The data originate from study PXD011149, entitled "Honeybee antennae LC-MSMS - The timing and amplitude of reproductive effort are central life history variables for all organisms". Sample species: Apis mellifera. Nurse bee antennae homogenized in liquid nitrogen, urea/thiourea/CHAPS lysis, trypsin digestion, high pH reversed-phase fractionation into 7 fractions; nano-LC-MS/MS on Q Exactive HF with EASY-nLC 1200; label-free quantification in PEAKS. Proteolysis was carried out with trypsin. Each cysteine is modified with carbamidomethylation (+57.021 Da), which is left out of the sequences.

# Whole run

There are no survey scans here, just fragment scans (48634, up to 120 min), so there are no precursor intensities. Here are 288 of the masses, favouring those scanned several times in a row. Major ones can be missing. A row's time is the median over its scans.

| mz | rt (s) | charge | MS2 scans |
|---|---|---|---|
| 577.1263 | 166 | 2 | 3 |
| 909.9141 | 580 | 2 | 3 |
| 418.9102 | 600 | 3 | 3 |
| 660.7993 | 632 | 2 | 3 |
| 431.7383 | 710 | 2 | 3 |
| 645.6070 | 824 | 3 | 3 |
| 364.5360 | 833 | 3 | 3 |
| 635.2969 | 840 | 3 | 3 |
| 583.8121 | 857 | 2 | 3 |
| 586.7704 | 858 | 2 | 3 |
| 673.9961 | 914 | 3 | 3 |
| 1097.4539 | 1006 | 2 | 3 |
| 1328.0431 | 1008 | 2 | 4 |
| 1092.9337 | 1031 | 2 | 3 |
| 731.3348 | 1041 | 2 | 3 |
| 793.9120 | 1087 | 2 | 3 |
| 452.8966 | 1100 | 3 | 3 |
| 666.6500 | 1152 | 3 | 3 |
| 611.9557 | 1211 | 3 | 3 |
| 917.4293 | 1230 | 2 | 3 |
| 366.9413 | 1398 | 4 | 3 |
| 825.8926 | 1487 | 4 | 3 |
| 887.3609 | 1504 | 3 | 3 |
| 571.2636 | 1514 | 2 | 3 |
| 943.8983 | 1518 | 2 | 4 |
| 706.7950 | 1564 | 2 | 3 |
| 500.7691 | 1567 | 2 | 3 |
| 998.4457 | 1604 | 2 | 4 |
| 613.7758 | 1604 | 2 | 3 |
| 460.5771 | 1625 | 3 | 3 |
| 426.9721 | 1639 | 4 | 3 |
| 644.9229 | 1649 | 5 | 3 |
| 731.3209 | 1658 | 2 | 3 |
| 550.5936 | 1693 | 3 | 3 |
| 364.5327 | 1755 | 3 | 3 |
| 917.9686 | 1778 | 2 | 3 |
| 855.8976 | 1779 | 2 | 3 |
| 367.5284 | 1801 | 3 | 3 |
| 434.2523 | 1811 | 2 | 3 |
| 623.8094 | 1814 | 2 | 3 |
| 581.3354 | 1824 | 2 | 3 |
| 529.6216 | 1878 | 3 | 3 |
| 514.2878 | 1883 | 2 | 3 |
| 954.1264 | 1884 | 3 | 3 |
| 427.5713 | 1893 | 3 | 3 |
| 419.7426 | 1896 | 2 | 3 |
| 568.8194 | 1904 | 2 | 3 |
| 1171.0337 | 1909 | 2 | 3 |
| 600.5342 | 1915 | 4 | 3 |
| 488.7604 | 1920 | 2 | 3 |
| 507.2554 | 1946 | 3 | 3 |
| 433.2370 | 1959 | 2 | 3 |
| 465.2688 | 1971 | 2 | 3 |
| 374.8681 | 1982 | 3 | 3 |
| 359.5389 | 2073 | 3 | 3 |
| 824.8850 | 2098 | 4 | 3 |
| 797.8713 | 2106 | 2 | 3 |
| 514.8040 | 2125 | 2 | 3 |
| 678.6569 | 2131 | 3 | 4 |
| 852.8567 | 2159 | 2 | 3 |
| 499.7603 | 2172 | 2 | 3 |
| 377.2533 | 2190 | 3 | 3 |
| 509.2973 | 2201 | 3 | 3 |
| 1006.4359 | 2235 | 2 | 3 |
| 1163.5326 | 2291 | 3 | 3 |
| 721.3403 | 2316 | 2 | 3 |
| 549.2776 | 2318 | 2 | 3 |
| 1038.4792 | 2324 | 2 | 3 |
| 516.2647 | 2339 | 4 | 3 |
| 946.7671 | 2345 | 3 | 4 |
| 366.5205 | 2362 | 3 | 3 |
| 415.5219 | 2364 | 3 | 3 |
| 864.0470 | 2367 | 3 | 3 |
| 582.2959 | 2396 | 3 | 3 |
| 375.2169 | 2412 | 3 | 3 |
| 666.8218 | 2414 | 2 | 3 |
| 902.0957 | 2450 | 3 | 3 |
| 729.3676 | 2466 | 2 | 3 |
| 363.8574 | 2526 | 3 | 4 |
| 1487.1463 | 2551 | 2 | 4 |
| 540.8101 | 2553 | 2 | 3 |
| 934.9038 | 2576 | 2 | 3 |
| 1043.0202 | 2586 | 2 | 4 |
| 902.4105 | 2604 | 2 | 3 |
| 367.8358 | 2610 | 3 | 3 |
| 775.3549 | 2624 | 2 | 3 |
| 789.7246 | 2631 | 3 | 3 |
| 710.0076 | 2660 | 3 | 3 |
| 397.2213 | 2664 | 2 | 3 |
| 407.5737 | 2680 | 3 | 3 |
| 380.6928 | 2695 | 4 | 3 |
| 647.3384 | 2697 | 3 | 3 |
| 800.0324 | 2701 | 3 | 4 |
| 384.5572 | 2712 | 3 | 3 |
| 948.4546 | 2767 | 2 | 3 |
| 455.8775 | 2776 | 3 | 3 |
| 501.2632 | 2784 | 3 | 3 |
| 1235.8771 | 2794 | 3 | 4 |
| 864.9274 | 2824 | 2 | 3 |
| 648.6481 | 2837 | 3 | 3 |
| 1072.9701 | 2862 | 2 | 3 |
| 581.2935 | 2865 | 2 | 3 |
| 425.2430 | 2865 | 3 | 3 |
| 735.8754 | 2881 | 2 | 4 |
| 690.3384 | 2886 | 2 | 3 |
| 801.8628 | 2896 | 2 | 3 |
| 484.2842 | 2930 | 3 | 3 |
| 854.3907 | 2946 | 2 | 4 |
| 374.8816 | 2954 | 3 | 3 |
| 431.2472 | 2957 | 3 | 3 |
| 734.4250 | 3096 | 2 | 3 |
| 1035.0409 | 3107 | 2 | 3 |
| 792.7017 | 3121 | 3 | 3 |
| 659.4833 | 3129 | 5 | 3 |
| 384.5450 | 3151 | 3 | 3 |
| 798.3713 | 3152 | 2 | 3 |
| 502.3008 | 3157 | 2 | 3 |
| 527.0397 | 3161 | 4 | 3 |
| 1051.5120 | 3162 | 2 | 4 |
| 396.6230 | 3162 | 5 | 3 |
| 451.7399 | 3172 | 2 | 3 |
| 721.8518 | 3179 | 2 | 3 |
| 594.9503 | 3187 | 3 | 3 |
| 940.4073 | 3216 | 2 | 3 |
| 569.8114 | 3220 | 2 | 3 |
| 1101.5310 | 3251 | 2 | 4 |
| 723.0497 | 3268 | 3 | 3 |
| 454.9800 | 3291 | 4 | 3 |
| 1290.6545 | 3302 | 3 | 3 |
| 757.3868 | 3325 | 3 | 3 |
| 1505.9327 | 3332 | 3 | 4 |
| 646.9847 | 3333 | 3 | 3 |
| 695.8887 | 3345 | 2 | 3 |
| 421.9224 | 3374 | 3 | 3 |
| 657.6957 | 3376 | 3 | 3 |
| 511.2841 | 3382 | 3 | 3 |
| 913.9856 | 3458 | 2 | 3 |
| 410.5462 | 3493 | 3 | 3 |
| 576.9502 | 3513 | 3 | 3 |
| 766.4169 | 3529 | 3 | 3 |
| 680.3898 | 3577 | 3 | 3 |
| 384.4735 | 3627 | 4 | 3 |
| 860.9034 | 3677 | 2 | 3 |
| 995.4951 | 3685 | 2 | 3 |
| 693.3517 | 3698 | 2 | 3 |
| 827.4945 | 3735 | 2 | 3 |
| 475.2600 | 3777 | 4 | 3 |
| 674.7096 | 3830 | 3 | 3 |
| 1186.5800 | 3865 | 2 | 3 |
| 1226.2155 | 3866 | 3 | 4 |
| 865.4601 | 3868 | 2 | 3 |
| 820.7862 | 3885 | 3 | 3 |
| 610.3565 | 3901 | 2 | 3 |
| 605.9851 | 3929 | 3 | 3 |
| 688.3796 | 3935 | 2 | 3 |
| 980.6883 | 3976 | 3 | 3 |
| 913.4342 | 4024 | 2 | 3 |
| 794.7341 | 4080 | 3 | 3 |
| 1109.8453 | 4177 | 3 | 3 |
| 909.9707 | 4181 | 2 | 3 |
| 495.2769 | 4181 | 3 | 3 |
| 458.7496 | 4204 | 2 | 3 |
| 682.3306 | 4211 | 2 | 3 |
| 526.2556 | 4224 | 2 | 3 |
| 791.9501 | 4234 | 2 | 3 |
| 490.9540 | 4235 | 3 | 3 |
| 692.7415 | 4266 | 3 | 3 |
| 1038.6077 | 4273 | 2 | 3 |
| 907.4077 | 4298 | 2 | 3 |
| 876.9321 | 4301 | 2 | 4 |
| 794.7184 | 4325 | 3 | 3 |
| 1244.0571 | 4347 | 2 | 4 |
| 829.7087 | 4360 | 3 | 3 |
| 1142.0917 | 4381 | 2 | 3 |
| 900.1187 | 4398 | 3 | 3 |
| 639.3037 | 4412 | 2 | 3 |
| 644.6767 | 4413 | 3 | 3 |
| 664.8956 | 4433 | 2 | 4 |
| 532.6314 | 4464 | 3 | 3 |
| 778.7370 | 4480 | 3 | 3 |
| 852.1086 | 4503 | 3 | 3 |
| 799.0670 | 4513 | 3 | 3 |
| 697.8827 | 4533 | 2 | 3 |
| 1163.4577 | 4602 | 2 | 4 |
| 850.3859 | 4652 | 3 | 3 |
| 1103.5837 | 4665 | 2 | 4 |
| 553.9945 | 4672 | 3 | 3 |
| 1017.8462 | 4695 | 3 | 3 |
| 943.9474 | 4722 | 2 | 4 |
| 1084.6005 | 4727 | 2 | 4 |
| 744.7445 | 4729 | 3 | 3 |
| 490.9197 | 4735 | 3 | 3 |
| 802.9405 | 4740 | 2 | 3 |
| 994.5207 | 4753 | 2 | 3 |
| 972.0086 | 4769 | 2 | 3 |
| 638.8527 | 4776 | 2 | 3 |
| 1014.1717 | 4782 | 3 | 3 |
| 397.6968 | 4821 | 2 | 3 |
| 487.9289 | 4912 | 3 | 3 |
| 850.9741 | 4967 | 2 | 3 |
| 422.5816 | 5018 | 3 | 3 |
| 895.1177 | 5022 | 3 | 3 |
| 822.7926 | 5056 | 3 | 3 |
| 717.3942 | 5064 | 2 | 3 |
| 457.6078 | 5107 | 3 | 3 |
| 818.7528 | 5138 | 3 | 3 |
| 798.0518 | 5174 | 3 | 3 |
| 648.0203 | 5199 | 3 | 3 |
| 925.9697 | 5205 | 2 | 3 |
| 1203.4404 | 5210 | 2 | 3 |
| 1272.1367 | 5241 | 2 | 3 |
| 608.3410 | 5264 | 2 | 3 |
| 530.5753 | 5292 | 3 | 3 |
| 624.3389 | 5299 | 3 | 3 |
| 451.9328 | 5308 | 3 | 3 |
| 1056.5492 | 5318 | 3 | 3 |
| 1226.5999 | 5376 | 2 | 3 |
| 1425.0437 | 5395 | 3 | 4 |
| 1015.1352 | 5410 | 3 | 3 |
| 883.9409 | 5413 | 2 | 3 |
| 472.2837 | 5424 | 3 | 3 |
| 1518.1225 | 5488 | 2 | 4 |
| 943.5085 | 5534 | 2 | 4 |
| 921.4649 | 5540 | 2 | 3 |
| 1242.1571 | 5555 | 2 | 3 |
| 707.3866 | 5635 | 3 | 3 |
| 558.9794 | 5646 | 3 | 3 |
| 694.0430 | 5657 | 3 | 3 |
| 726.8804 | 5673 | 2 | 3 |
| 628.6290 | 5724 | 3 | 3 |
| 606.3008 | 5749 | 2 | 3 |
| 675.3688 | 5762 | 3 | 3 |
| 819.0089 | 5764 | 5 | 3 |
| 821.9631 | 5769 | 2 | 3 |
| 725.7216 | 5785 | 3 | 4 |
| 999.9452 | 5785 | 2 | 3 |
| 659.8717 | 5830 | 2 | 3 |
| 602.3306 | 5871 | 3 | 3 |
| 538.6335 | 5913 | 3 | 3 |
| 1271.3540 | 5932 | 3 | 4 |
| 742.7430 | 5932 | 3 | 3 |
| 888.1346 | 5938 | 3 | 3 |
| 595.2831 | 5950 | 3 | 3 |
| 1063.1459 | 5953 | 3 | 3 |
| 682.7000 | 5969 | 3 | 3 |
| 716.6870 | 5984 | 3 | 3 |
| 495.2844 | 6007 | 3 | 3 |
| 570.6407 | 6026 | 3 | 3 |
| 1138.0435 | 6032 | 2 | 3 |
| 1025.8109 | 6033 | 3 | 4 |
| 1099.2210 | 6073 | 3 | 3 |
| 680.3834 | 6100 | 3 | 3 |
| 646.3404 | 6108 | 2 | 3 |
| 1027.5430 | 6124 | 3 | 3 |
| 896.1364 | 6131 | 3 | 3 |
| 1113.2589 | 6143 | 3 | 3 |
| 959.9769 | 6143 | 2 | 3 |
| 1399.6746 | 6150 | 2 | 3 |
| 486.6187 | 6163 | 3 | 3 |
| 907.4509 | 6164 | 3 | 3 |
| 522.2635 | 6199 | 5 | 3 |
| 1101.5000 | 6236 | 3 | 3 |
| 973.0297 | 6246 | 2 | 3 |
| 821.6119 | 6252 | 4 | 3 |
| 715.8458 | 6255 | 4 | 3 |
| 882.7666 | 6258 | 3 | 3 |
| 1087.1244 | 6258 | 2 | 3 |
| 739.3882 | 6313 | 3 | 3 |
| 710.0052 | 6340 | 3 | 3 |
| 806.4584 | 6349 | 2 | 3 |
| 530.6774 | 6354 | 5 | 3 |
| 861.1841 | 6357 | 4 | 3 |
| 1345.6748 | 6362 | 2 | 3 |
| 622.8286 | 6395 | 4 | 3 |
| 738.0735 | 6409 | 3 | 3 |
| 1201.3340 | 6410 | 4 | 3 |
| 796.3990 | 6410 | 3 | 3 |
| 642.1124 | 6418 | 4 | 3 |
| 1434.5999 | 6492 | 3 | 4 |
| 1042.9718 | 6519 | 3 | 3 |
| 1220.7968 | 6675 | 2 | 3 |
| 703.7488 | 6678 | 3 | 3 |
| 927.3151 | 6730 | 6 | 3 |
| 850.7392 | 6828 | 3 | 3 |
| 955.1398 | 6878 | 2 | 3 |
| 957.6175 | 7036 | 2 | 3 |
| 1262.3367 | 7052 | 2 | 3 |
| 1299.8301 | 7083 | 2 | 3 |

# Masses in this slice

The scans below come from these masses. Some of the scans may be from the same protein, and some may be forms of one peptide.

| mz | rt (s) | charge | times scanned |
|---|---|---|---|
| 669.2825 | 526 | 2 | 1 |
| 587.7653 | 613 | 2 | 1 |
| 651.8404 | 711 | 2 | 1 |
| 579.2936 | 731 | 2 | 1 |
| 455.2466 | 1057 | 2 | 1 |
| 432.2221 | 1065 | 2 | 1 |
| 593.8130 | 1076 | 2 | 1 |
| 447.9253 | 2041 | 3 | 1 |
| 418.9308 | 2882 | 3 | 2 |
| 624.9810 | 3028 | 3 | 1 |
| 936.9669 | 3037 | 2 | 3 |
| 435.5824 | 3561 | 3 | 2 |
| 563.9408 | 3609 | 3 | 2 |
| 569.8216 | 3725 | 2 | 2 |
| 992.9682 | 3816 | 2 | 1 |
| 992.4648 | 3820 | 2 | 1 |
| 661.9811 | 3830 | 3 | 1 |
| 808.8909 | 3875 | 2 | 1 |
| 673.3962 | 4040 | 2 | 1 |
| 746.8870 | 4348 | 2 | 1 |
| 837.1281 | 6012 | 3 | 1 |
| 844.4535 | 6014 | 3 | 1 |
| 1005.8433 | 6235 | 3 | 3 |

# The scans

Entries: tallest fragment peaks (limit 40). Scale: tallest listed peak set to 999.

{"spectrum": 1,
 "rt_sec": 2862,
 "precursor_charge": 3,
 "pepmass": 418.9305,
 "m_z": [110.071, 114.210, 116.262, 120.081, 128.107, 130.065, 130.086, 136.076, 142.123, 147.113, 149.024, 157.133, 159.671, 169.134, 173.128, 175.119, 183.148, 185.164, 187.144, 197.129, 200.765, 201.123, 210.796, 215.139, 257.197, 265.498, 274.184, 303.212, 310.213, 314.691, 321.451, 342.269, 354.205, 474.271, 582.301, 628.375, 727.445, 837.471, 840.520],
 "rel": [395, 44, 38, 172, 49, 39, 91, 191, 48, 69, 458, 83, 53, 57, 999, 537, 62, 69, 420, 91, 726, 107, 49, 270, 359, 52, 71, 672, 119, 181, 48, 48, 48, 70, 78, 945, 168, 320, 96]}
Best match: SILTIVPLDKR
Match confidence: 99%
Peak assignments:
169.134 internal-VP-CO
173.128 a2
175.119 y1
187.144 internal-LT-CO
197.129 internal-VP
201.123 b2
215.139 internal-LT
303.212 y2
310.213 internal-IVP
314.691 y5++
628.375 y5
727.445 y6
840.520 y7

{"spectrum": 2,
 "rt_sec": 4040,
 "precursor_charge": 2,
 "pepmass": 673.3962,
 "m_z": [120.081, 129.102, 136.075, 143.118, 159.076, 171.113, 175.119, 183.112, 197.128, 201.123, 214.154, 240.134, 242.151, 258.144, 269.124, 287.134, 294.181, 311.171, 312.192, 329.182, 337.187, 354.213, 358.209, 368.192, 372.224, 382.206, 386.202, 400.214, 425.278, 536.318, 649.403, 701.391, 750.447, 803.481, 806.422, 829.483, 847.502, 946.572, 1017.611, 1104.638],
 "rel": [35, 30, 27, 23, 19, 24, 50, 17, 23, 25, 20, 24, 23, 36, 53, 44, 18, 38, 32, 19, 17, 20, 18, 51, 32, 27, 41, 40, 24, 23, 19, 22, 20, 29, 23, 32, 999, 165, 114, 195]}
Best match: AGISAVPTIIFTR
Match confidence: 99%
Peak assignments:
120.081 immonium F
143.118 internal-GI-CO
159.076 internal-SA
171.113 internal-GI
175.119 y1
183.112 internal-IS-H2O
197.128 internal-VP
201.123 internal-IS
214.154 a3
240.134 internal-GIS-H2O
242.151 b3
258.144 internal-GIS
294.181 internal-PTI-H2O
311.171 b4-H2O
312.192 internal-PTI
329.182 b4
372.224 a5
382.206 b5-H2O
400.214 b5
425.278 internal-PTII
536.318 y4
649.403 y5
750.447 y6
847.502 y7
946.572 y8
1017.611 y9
1104.638 y10

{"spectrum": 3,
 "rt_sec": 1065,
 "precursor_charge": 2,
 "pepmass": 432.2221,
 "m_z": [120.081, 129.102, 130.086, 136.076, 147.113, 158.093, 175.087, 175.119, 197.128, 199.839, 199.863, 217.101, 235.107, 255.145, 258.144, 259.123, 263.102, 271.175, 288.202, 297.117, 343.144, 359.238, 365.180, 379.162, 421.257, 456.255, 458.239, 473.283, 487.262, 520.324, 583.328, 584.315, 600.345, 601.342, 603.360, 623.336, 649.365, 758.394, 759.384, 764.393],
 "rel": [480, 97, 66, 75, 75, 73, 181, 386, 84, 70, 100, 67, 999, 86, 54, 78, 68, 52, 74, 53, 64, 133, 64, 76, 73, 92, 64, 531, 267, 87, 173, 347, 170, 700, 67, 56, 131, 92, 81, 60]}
Best match: DFQNAIR
Match confidence: 99%
Peak assignments:
120.081 immonium F
158.093 y1-NH3
175.119 y1
235.107 a2
263.102 b2
271.175 y2-NH3
288.202 y2
359.238 y3
456.255 y4-NH3
473.283 y4
584.315 y5-NH3
601.342 y5

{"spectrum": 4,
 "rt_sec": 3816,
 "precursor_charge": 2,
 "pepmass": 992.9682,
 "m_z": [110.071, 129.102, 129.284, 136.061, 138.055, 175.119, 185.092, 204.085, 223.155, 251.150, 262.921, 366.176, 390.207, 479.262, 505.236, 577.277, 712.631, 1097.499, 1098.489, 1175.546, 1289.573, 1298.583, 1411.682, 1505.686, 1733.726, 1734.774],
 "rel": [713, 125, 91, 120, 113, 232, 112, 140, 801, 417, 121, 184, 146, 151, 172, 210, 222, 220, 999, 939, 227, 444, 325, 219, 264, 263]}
Best match: HIDITDNPLICDCELR as its M+1 isotope
Match confidence: 90%
Peak assignments:
110.071 immonium H
175.119 y1
223.155 a2
251.150 b2
366.176 b3
479.262 b4
577.277 y4
1175.546 y9
1505.686 y12

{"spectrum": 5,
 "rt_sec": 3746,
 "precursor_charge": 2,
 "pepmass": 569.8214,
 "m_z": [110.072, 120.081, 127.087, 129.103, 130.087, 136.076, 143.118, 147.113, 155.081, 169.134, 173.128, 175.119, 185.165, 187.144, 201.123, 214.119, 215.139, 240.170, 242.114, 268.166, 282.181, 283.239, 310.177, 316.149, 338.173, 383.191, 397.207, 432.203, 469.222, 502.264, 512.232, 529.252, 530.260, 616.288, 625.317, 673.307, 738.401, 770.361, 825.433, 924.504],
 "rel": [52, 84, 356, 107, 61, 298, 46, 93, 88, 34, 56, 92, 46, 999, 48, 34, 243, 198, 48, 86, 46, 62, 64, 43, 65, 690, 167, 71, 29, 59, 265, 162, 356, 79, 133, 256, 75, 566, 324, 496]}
Best match: TIVSILDSYK
Match confidence: 99%
Peak assignments:
129.103 y1-H2O
130.087 y1-NH3
136.076 immonium Y
147.113 y1
173.128 internal-SI-CO
187.144 a2
201.123 internal-SI
215.139 b2
310.177 y2
316.149 internal-LDS
397.207 y3
512.232 y4
625.317 y5
738.401 y6
825.433 y7
924.504 y8

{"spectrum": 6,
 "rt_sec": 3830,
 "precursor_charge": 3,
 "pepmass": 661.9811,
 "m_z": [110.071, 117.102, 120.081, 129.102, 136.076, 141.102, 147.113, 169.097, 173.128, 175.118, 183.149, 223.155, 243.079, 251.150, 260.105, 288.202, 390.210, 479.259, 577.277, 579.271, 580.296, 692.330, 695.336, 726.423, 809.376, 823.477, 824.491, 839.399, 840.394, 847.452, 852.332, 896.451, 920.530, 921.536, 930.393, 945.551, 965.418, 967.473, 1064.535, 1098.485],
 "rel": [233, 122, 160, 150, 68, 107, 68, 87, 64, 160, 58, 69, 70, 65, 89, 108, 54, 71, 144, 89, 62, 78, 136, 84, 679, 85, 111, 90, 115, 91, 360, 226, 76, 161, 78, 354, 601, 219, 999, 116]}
Best match: HIDITDNPLICDCELR
Match confidence: 99%
Peak assignments:
110.071 immonium H
175.118 y1
223.155 a2
251.150 b2
288.202 y2
479.259 b4
577.277 y4
579.271 y9-H2O++
695.336 b6
809.376 b7
852.332 y6
965.418 y7

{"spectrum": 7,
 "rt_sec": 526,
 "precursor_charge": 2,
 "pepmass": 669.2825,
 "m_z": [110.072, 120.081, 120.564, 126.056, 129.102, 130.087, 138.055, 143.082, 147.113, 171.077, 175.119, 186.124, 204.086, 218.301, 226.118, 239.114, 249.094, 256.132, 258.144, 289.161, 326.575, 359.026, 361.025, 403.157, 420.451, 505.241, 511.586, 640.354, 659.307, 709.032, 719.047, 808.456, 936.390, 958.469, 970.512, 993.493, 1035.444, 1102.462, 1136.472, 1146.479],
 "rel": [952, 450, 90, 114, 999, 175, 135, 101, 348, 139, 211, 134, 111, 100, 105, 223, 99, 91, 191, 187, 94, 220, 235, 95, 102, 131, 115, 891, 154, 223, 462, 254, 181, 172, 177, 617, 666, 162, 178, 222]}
Best match: HTVCTM[Oxidation]SSENR
Match confidence: 60%
Peak assignments:
110.072 immonium H
175.119 y1
239.114 b2
289.161 y2
505.241 y4
936.390 y8-CH4SO

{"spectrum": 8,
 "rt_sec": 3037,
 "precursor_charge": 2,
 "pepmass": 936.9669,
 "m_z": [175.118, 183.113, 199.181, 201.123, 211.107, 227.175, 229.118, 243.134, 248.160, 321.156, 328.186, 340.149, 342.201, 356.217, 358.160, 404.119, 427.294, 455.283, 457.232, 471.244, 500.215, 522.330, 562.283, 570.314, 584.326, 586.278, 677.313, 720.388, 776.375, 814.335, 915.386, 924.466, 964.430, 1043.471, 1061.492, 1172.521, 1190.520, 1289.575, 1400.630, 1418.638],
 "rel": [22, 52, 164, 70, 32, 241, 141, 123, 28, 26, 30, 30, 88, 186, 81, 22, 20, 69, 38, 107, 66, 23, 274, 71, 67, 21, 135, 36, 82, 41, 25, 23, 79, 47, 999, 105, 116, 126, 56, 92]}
Best match: ILEVEVEPGMVDGQETK
Match confidence: 99%
Peak assignments:
199.181 a2
201.123 internal-EV-CO
211.107 internal-EV-H2O
227.175 b2
229.118 internal-EV
243.134 internal-LE
248.160 y2
328.186 internal-VEV
340.149 internal-EVE-H2O
342.201 internal-LEV
356.217 b3
358.160 internal-EVE
455.283 b4
471.244 internal-LEVE
500.215 internal-PGMVD
562.283 y5
584.326 b5
677.313 y6
776.375 y7
964.430 y9
1043.471 y10-H2O
1061.492 y10
1172.521 y11-H2O
1190.520 y11
1400.630 y13-H2O
1418.638 y13

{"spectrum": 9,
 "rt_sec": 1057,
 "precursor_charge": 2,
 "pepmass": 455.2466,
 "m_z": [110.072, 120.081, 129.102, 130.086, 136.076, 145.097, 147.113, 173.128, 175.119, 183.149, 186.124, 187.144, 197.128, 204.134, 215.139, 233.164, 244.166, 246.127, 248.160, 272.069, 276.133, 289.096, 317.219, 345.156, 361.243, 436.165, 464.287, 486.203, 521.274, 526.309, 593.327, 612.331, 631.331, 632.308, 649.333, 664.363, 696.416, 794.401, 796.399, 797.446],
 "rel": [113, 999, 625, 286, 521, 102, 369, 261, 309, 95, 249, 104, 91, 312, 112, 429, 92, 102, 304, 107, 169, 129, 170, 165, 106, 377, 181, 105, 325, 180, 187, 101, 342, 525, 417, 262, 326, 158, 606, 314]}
Best match: IFQCITK
Match confidence: 99%
Peak assignments:
120.081 immonium F
129.102 y1-H2O
130.086 y1-NH3
147.113 y1
187.144 internal-IT-CO
197.128 internal-IT-H2O
215.139 internal-IT
233.164 a2
248.160 y2
276.133 internal-FQ
289.096 internal-QC
361.243 y3
436.165 internal-FQC
521.274 y4
632.308 y5-NH3
649.333 y5
796.399 y6
Likely interfering peptide: SGTAEFLGK (2+, m/z 455.24): y2 204.134, y3 317.219, y4 464.287, y5 593.327, y6 664.363

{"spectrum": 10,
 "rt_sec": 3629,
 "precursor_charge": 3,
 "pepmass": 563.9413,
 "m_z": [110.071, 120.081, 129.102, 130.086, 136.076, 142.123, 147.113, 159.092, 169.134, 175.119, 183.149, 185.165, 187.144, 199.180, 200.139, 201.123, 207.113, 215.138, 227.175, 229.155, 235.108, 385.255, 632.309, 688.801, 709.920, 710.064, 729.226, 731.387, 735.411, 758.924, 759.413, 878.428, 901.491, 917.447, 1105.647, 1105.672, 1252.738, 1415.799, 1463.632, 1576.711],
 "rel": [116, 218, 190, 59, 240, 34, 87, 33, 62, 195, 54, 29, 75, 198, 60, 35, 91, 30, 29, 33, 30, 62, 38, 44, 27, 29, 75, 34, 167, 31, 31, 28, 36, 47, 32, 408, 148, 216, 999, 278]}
Best match: no confident match

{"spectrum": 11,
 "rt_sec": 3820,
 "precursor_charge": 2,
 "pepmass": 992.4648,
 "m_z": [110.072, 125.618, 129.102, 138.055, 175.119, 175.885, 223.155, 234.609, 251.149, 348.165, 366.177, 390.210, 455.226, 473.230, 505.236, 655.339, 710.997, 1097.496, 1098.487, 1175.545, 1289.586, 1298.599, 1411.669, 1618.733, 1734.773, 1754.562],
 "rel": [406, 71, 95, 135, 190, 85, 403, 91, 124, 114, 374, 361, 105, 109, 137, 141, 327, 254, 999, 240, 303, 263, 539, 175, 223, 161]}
Best match: HIDITDNPLICDCELR
Match confidence: 90%
Peak assignments:
110.072 immonium H
175.119 y1
223.155 a2
251.149 b2
348.165 b3-H2O
366.177 b3
1175.545 y9
1289.586 y10
1618.733 y13

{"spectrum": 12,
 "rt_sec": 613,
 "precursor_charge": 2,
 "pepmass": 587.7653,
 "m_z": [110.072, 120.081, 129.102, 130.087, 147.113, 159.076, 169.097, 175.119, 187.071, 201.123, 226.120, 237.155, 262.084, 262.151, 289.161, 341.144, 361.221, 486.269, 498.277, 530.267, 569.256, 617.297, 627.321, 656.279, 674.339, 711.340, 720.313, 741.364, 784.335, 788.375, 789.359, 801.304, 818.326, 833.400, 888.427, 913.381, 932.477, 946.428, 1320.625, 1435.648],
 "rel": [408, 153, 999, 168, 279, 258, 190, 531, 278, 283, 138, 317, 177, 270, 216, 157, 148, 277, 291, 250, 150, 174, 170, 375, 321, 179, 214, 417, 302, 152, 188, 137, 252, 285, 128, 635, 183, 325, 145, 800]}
Best match: DGNFNEHVSR
Match confidence: 99%
Peak assignments:
110.072 immonium H
120.081 immonium F
175.119 y1
262.151 y2
361.221 y3
498.277 y4
627.321 y5
741.364 y6
888.427 y7
913.381 b8

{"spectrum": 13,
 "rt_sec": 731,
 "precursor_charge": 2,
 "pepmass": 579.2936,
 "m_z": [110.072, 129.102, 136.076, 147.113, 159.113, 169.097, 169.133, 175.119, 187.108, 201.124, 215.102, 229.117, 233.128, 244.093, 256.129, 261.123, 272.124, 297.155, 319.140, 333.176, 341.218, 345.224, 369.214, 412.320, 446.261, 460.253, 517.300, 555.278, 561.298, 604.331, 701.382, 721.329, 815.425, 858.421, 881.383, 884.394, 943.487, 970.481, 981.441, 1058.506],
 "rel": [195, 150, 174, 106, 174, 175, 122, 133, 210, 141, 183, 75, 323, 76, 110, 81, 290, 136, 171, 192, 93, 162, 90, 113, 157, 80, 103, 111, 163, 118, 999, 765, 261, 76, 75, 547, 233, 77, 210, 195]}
Best match: VDGANPSAIADK
Match confidence: 99%
Peak assignments:
129.102 y1-H2O
147.113 y1
187.108 a2
215.102 b2
244.093 internal-DGA
256.129 internal-PSA
272.124 b3
333.176 y3
369.214 internal-PSAI
446.261 y4
517.300 y5
555.278 internal-PSAIAD
604.331 y6
701.382 y7
815.425 y8
943.487 y10
1058.506 y11

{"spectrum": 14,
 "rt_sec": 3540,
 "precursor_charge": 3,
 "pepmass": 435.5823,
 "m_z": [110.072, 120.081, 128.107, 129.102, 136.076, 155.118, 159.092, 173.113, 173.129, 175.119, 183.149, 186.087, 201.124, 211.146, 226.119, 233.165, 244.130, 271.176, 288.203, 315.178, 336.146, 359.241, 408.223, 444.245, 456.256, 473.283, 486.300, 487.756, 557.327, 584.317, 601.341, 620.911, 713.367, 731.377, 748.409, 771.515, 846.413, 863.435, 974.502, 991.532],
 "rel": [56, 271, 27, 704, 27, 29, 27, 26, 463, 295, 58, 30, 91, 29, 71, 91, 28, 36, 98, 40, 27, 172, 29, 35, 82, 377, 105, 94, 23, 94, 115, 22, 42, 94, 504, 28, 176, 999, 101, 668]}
Against scan 3, the neutral mass is about 441.30 Da heavier. Shared peaks include scan 3's y1, y2, y3, y4 and y5.
Best match: LSIKDFQNAIR
Match confidence: 99%
Peak assignments:
120.081 immonium F
173.129 a2
175.119 y1
186.087 internal-NA
201.124 b2
244.130 internal-KD
271.176 y2-NH3
288.203 y2
359.241 y3
408.223 b7-NH3++
444.245 internal-SIKD
456.256 y4-NH3
473.283 y4
487.756 y8-NH3++
557.327 b5
584.317 y5-NH3
601.341 y5
731.377 y6-NH3
748.409 y6
846.413 y7-NH3
863.435 y7
974.502 y8-NH3
991.532 y8

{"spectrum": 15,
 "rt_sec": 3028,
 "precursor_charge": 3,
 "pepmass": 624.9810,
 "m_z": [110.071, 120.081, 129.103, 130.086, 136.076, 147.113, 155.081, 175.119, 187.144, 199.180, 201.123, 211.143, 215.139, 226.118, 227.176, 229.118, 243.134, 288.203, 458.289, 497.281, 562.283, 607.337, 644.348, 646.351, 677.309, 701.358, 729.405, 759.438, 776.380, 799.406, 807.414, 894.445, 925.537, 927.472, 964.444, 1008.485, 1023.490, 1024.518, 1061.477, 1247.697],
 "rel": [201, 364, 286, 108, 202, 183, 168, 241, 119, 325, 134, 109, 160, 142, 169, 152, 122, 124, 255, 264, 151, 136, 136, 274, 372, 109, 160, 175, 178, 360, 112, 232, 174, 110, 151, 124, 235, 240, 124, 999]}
Same neutral mass as scan 8, in a different charge state and at about the same time. Recurring here: scan 8's b2, y5, y6, y7 and y9.
Best match: ILEVEVEPGMVDGQETK
Match confidence: 90%
Peak assignments:
129.103 y1-H2O
130.086 y1-NH3
147.113 y1
199.180 a2
227.176 b2
562.283 y5
677.309 y6
776.380 y7
964.444 y9

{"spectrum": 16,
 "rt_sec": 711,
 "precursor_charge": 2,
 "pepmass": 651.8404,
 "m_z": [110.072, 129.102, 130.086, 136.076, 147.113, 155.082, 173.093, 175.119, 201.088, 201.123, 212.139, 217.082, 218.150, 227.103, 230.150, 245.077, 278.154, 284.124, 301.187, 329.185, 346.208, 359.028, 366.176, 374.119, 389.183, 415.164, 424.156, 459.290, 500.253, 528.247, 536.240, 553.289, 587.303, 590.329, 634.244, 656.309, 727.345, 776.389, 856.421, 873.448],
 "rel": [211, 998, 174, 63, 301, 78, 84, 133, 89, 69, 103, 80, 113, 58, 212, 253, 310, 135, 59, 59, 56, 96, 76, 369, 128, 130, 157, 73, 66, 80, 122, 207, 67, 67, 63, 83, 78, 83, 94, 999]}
Best match: EATKPGEMLQAK
Match confidence: 99%
Peak assignments:
129.102 y1-H2O
130.086 y1-NH3
147.113 y1
173.093 a2
201.088 b2
201.123 y2-NH3
218.150 y2
284.124 b3-H2O
301.187 internal-ATK
329.185 y3-NH3
346.208 y3
415.164 internal-PGEM
459.290 y4
528.247 internal-PGEML
590.329 y5
656.309 internal-PGEMLQ
776.389 y7
856.421 y8-NH3
873.448 y8

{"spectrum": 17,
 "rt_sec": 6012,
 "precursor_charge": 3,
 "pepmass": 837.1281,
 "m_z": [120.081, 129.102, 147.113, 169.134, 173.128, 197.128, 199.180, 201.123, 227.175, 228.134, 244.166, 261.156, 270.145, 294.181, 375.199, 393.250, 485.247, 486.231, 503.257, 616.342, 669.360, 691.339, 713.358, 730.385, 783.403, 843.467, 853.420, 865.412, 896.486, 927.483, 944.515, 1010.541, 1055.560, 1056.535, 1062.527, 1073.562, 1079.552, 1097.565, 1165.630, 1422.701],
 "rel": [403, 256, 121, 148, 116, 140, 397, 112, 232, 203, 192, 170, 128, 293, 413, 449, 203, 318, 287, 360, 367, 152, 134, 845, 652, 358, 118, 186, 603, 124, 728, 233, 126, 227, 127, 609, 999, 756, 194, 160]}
Best match: ILPPVVFENLNSLETLNLQNNK
Match confidence: 90%
Peak assignments:
120.081 immonium F
129.102 y1-H2O
147.113 y1
169.134 internal-PV-CO
173.128 internal-SL-CO
197.128 internal-PV
199.180 a2
201.123 internal-SL
227.175 b2
228.134 internal-NL
261.156 y2
294.181 internal-PPV
375.199 y3
393.250 internal-PPVV
485.247 y4-H2O
486.231 y4-NH3
503.257 y4
616.342 y5
669.360 internal-PPVVFE
713.358 y6-NH3
730.385 y6
843.467 y7
927.483 y8-NH3
944.515 y8
1056.535 y9-NH3
1073.562 y9

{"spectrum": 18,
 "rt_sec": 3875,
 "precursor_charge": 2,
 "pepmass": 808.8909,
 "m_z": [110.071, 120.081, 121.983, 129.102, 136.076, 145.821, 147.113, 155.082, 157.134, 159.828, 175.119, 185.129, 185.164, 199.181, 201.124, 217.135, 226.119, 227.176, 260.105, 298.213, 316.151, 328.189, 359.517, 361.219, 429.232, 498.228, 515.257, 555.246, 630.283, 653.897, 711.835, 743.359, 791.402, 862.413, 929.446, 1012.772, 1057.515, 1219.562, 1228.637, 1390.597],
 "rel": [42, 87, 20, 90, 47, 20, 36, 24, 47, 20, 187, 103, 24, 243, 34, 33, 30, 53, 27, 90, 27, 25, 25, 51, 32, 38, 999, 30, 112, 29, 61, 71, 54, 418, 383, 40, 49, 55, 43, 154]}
Best match: LISDMQWIDPQDR
Match confidence: 99%
Peak assignments:
175.119 y1
199.181 a2
201.124 internal-IS
226.119 internal-PQ
227.176 b2
260.105 internal-MQ
316.151 internal-ISD
429.232 b4
498.228 y4-NH3
515.257 y4
630.283 y5
743.359 y6
929.446 y7
1057.515 y8
1390.597 y11

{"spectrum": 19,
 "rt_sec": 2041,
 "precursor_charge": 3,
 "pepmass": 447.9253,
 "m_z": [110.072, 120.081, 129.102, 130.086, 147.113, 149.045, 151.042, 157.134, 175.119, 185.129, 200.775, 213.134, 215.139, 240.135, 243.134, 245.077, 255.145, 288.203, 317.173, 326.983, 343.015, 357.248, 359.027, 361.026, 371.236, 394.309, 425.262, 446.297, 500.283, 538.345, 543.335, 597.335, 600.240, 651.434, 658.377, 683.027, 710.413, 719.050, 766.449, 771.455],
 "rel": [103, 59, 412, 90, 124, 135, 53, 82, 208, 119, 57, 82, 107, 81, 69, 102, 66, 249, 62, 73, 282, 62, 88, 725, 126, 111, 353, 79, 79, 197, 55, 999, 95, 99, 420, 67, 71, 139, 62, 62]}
Best match: IEAEKIPDVSLK
Match confidence: 90%
Peak assignments:
129.102 y1-H2O
130.086 y1-NH3
147.113 y1
215.139 a2
243.134 b2
446.297 y4
658.377 y6
771.455 y7

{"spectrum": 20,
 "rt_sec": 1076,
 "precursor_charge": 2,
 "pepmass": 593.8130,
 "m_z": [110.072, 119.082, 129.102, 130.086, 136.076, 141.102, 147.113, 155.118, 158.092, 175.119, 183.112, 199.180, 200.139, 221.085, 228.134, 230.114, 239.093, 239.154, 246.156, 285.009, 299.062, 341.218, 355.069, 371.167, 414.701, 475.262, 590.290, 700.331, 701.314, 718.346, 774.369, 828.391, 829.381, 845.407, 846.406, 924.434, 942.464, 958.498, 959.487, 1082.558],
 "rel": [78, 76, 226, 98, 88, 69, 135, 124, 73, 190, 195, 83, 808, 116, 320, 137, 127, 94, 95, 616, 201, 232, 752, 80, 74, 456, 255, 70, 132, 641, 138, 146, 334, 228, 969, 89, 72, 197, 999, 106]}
Best match: NLLQQDSVNR
Match confidence: 99%
Peak assignments:
158.092 y1-NH3
175.119 y1
200.139 a2
228.134 b2
341.218 b3
414.701 y7-H2O++
475.262 y4
590.290 y5
700.331 y6-H2O
701.314 y6-NH3
718.346 y6
828.391 y7-H2O
829.381 y7-NH3
846.406 y7
942.464 y8-NH3
959.487 y8

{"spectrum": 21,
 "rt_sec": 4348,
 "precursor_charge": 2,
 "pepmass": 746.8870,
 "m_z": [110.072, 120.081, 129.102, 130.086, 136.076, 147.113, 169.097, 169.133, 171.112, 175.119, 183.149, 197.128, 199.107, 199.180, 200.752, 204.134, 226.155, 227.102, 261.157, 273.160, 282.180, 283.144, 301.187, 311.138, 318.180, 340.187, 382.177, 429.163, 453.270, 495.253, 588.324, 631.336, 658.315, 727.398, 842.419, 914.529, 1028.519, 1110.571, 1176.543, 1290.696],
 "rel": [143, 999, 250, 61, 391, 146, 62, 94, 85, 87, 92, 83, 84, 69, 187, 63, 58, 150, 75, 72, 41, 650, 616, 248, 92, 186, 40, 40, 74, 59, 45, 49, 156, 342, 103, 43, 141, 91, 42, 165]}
Best match: IGFFSVDPDTLPGK
Match confidence: 99%
Peak assignments:
120.081 immonium F
129.102 y1-H2O
130.086 y1-NH3
147.113 y1
171.112 b2
204.134 y2
301.187 y3
318.180 b3
382.177 internal-FFS
429.163 internal-DPDT
727.398 y7
842.419 y8
1028.519 y10

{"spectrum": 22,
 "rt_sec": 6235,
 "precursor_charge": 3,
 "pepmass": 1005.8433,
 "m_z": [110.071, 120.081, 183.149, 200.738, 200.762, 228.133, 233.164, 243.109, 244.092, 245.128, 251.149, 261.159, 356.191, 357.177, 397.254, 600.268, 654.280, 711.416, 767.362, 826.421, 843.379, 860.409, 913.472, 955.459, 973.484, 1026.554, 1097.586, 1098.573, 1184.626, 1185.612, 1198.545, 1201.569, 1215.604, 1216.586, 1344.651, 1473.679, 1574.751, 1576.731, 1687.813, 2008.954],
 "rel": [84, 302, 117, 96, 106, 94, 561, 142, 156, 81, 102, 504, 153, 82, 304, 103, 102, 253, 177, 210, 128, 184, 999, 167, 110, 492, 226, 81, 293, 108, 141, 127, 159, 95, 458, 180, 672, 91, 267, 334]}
Best match: IFLNENEINQLITECSAISDTNVHLK
Match confidence: 99%
Peak assignments:
110.071 immonium H
120.081 immonium F
228.133 internal-LN
233.164 a2
243.109 internal-NQ
244.092 internal-NE
251.149 internal-HL
261.159 b2
356.191 internal-INQ
357.177 internal-LNE
397.254 y3
711.416 y6
843.379 b7-NH3
860.409 b7
913.472 y8
973.484 b8
1026.554 y9
1097.586 y10
1184.626 y11
1215.604 b10
1344.651 y12
1473.679 y13
1574.751 y14
1687.813 y15

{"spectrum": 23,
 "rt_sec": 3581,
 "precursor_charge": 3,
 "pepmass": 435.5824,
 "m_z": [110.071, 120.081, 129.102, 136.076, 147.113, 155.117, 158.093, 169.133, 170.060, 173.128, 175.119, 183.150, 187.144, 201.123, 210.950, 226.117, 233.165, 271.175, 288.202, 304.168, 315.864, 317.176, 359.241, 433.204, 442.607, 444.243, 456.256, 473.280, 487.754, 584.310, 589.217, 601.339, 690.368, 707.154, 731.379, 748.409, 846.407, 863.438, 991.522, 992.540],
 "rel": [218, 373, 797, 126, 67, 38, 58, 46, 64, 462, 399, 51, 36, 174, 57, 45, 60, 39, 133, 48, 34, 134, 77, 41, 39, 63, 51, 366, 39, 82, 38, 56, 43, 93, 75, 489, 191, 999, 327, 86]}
The same precursor as scan 14. Shared peaks include scan 14's y1, y2, y3, y4, y5, y6, y7 and y8.
Best match: LSIKDFQNAIR
Match confidence: 99%
Peak assignments:
120.081 immonium F
158.093 y1-NH3
173.128 a2
175.119 y1
201.123 b2
271.175 y2-NH3
288.202 y2
359.241 y3
444.243 internal-SIKD
456.256 y4-NH3
473.280 y4
487.754 y8-NH3++
584.310 y5-NH3
601.339 y5
731.379 y6-NH3
748.409 y6
846.407 y7-NH3
863.438 y7
991.522 y8

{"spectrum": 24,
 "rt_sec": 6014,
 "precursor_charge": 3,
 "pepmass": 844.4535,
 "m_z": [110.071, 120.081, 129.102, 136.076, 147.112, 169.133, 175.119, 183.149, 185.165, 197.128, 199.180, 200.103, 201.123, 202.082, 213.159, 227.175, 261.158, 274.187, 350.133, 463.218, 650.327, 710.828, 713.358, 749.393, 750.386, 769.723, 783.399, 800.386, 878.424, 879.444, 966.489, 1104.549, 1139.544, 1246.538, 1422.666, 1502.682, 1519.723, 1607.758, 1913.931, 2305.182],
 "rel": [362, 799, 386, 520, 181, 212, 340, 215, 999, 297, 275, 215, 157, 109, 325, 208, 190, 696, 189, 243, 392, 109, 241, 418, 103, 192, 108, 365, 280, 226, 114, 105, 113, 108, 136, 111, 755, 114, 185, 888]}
Best match: none found

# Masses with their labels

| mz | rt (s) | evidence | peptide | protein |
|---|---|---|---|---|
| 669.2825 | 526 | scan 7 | HTVCTM[Oxidation]SSENR (uncertain) | Leucine-rich repeat-containing protein 15 (A0A7M7R6M7), if the peptide is right |
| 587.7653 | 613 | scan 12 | DGNFNEHVSR | OBP15 (A0A8U1BZE2) |
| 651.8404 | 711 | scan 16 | EATKPGEMLQAK | Fasciclin-2 isoform X1 (A0A7M7LME1) |
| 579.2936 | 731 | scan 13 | VDGANPSAIADK | Glutaredoxin 3 (A0A7M7IS32) |
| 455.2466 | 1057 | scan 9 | IFQCITK | OBP15 (A0A8U1BZE2) |
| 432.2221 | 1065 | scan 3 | DFQNAIR | OBP15 (A0A8U1BZE2) |
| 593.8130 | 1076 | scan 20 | NLLQQDSVNR | DnaJ homolog shv (A0A7M7GXL7) |
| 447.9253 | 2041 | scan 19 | IEAEKIPDVSLK | Glutaredoxin 3 (A0A7M7IS32) |
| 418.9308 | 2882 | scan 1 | SILTIVPLDKR | Fasciclin-2 isoform X1 (A0A7M7LME1) |
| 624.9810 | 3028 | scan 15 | ILEVEVEPGMVDGQETK | DnaJ homolog shv (A0A7M7GXL7) |
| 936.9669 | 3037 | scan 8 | ILEVEVEPGMVDGQETK | DnaJ homolog shv (A0A7M7GXL7) |
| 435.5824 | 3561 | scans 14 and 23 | LSIKDFQNAIR | OBP15 (A0A8U1BZE2) |
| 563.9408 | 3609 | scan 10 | unknown | - |
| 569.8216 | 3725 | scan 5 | TIVSILDSYK | Glutaredoxin 3 (A0A7M7IS32) |
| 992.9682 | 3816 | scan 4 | HIDITDNPLICDCELR as its M+1 isotope | Leucine-rich repeat-containing protein 15 (A0A7M7R6M7) |
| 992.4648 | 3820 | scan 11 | HIDITDNPLICDCELR | Leucine-rich repeat-containing protein 15 (A0A7M7R6M7) |
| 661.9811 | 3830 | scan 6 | HIDITDNPLICDCELR | Leucine-rich repeat-containing protein 15 (A0A7M7R6M7) |
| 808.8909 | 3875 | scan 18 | LISDMQWIDPQDR | Fasciclin-2 isoform X1 (A0A7M7LME1) |
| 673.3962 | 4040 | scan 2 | AGISAVPTIIFTR | Glutaredoxin 3 (A0A7M7IS32) |
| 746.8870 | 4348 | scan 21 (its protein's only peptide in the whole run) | IGFFSVDPDTLPGK | glutamine--tRNA ligase (A0A7M7L3P0) (rests on one peptide) |
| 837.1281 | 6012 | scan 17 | ILPPVVFENLNSLETLNLQNNK | Leucine-rich repeat-containing protein 15 (A0A7M7R6M7) |
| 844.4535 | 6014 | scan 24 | unknown | - |
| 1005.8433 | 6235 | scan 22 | IFLNENEINQLITECSAISDTNVHLK | OBP15 (A0A8U1BZE2) |

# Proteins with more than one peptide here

- Scans 1, 16 and 18: 3 peptides of Fasciclin-2 isoform X1 (409849, A0A7M7LME1). These scans cover residues 68-80, 497-507 and 531-542 of its 897 residues.
- Scans 2, 5, 13 and 19: 4 peptides of Glutaredoxin 3 (409355, A0A7M7IS32). These scans cover residues 58-82, 90-101 and 154-163 of its 223 residues.
- Scans 3, 9, 12, 14, 22 and 23: 5 peptides of OBP15 (677664, A0A8U1BZE2). These scans cover residues 17-27, 76-85, 90-115 and 119-125 of its 135 residues.
- Scans 4, 6, 11 and 17: 2 peptides of Leucine-rich repeat-containing protein 15 (410373, A0A7M7R6M7). These scans cover residues 353-374 and 392-407 of its 484 residues. Scan 7 may belong here too.
- Scans 8, 15 and 20: 2 peptides of DnaJ homolog shv (LOC552223, A0A7M7GXL7). These scans cover residues 215-231 and 349-358 of its 366 residues.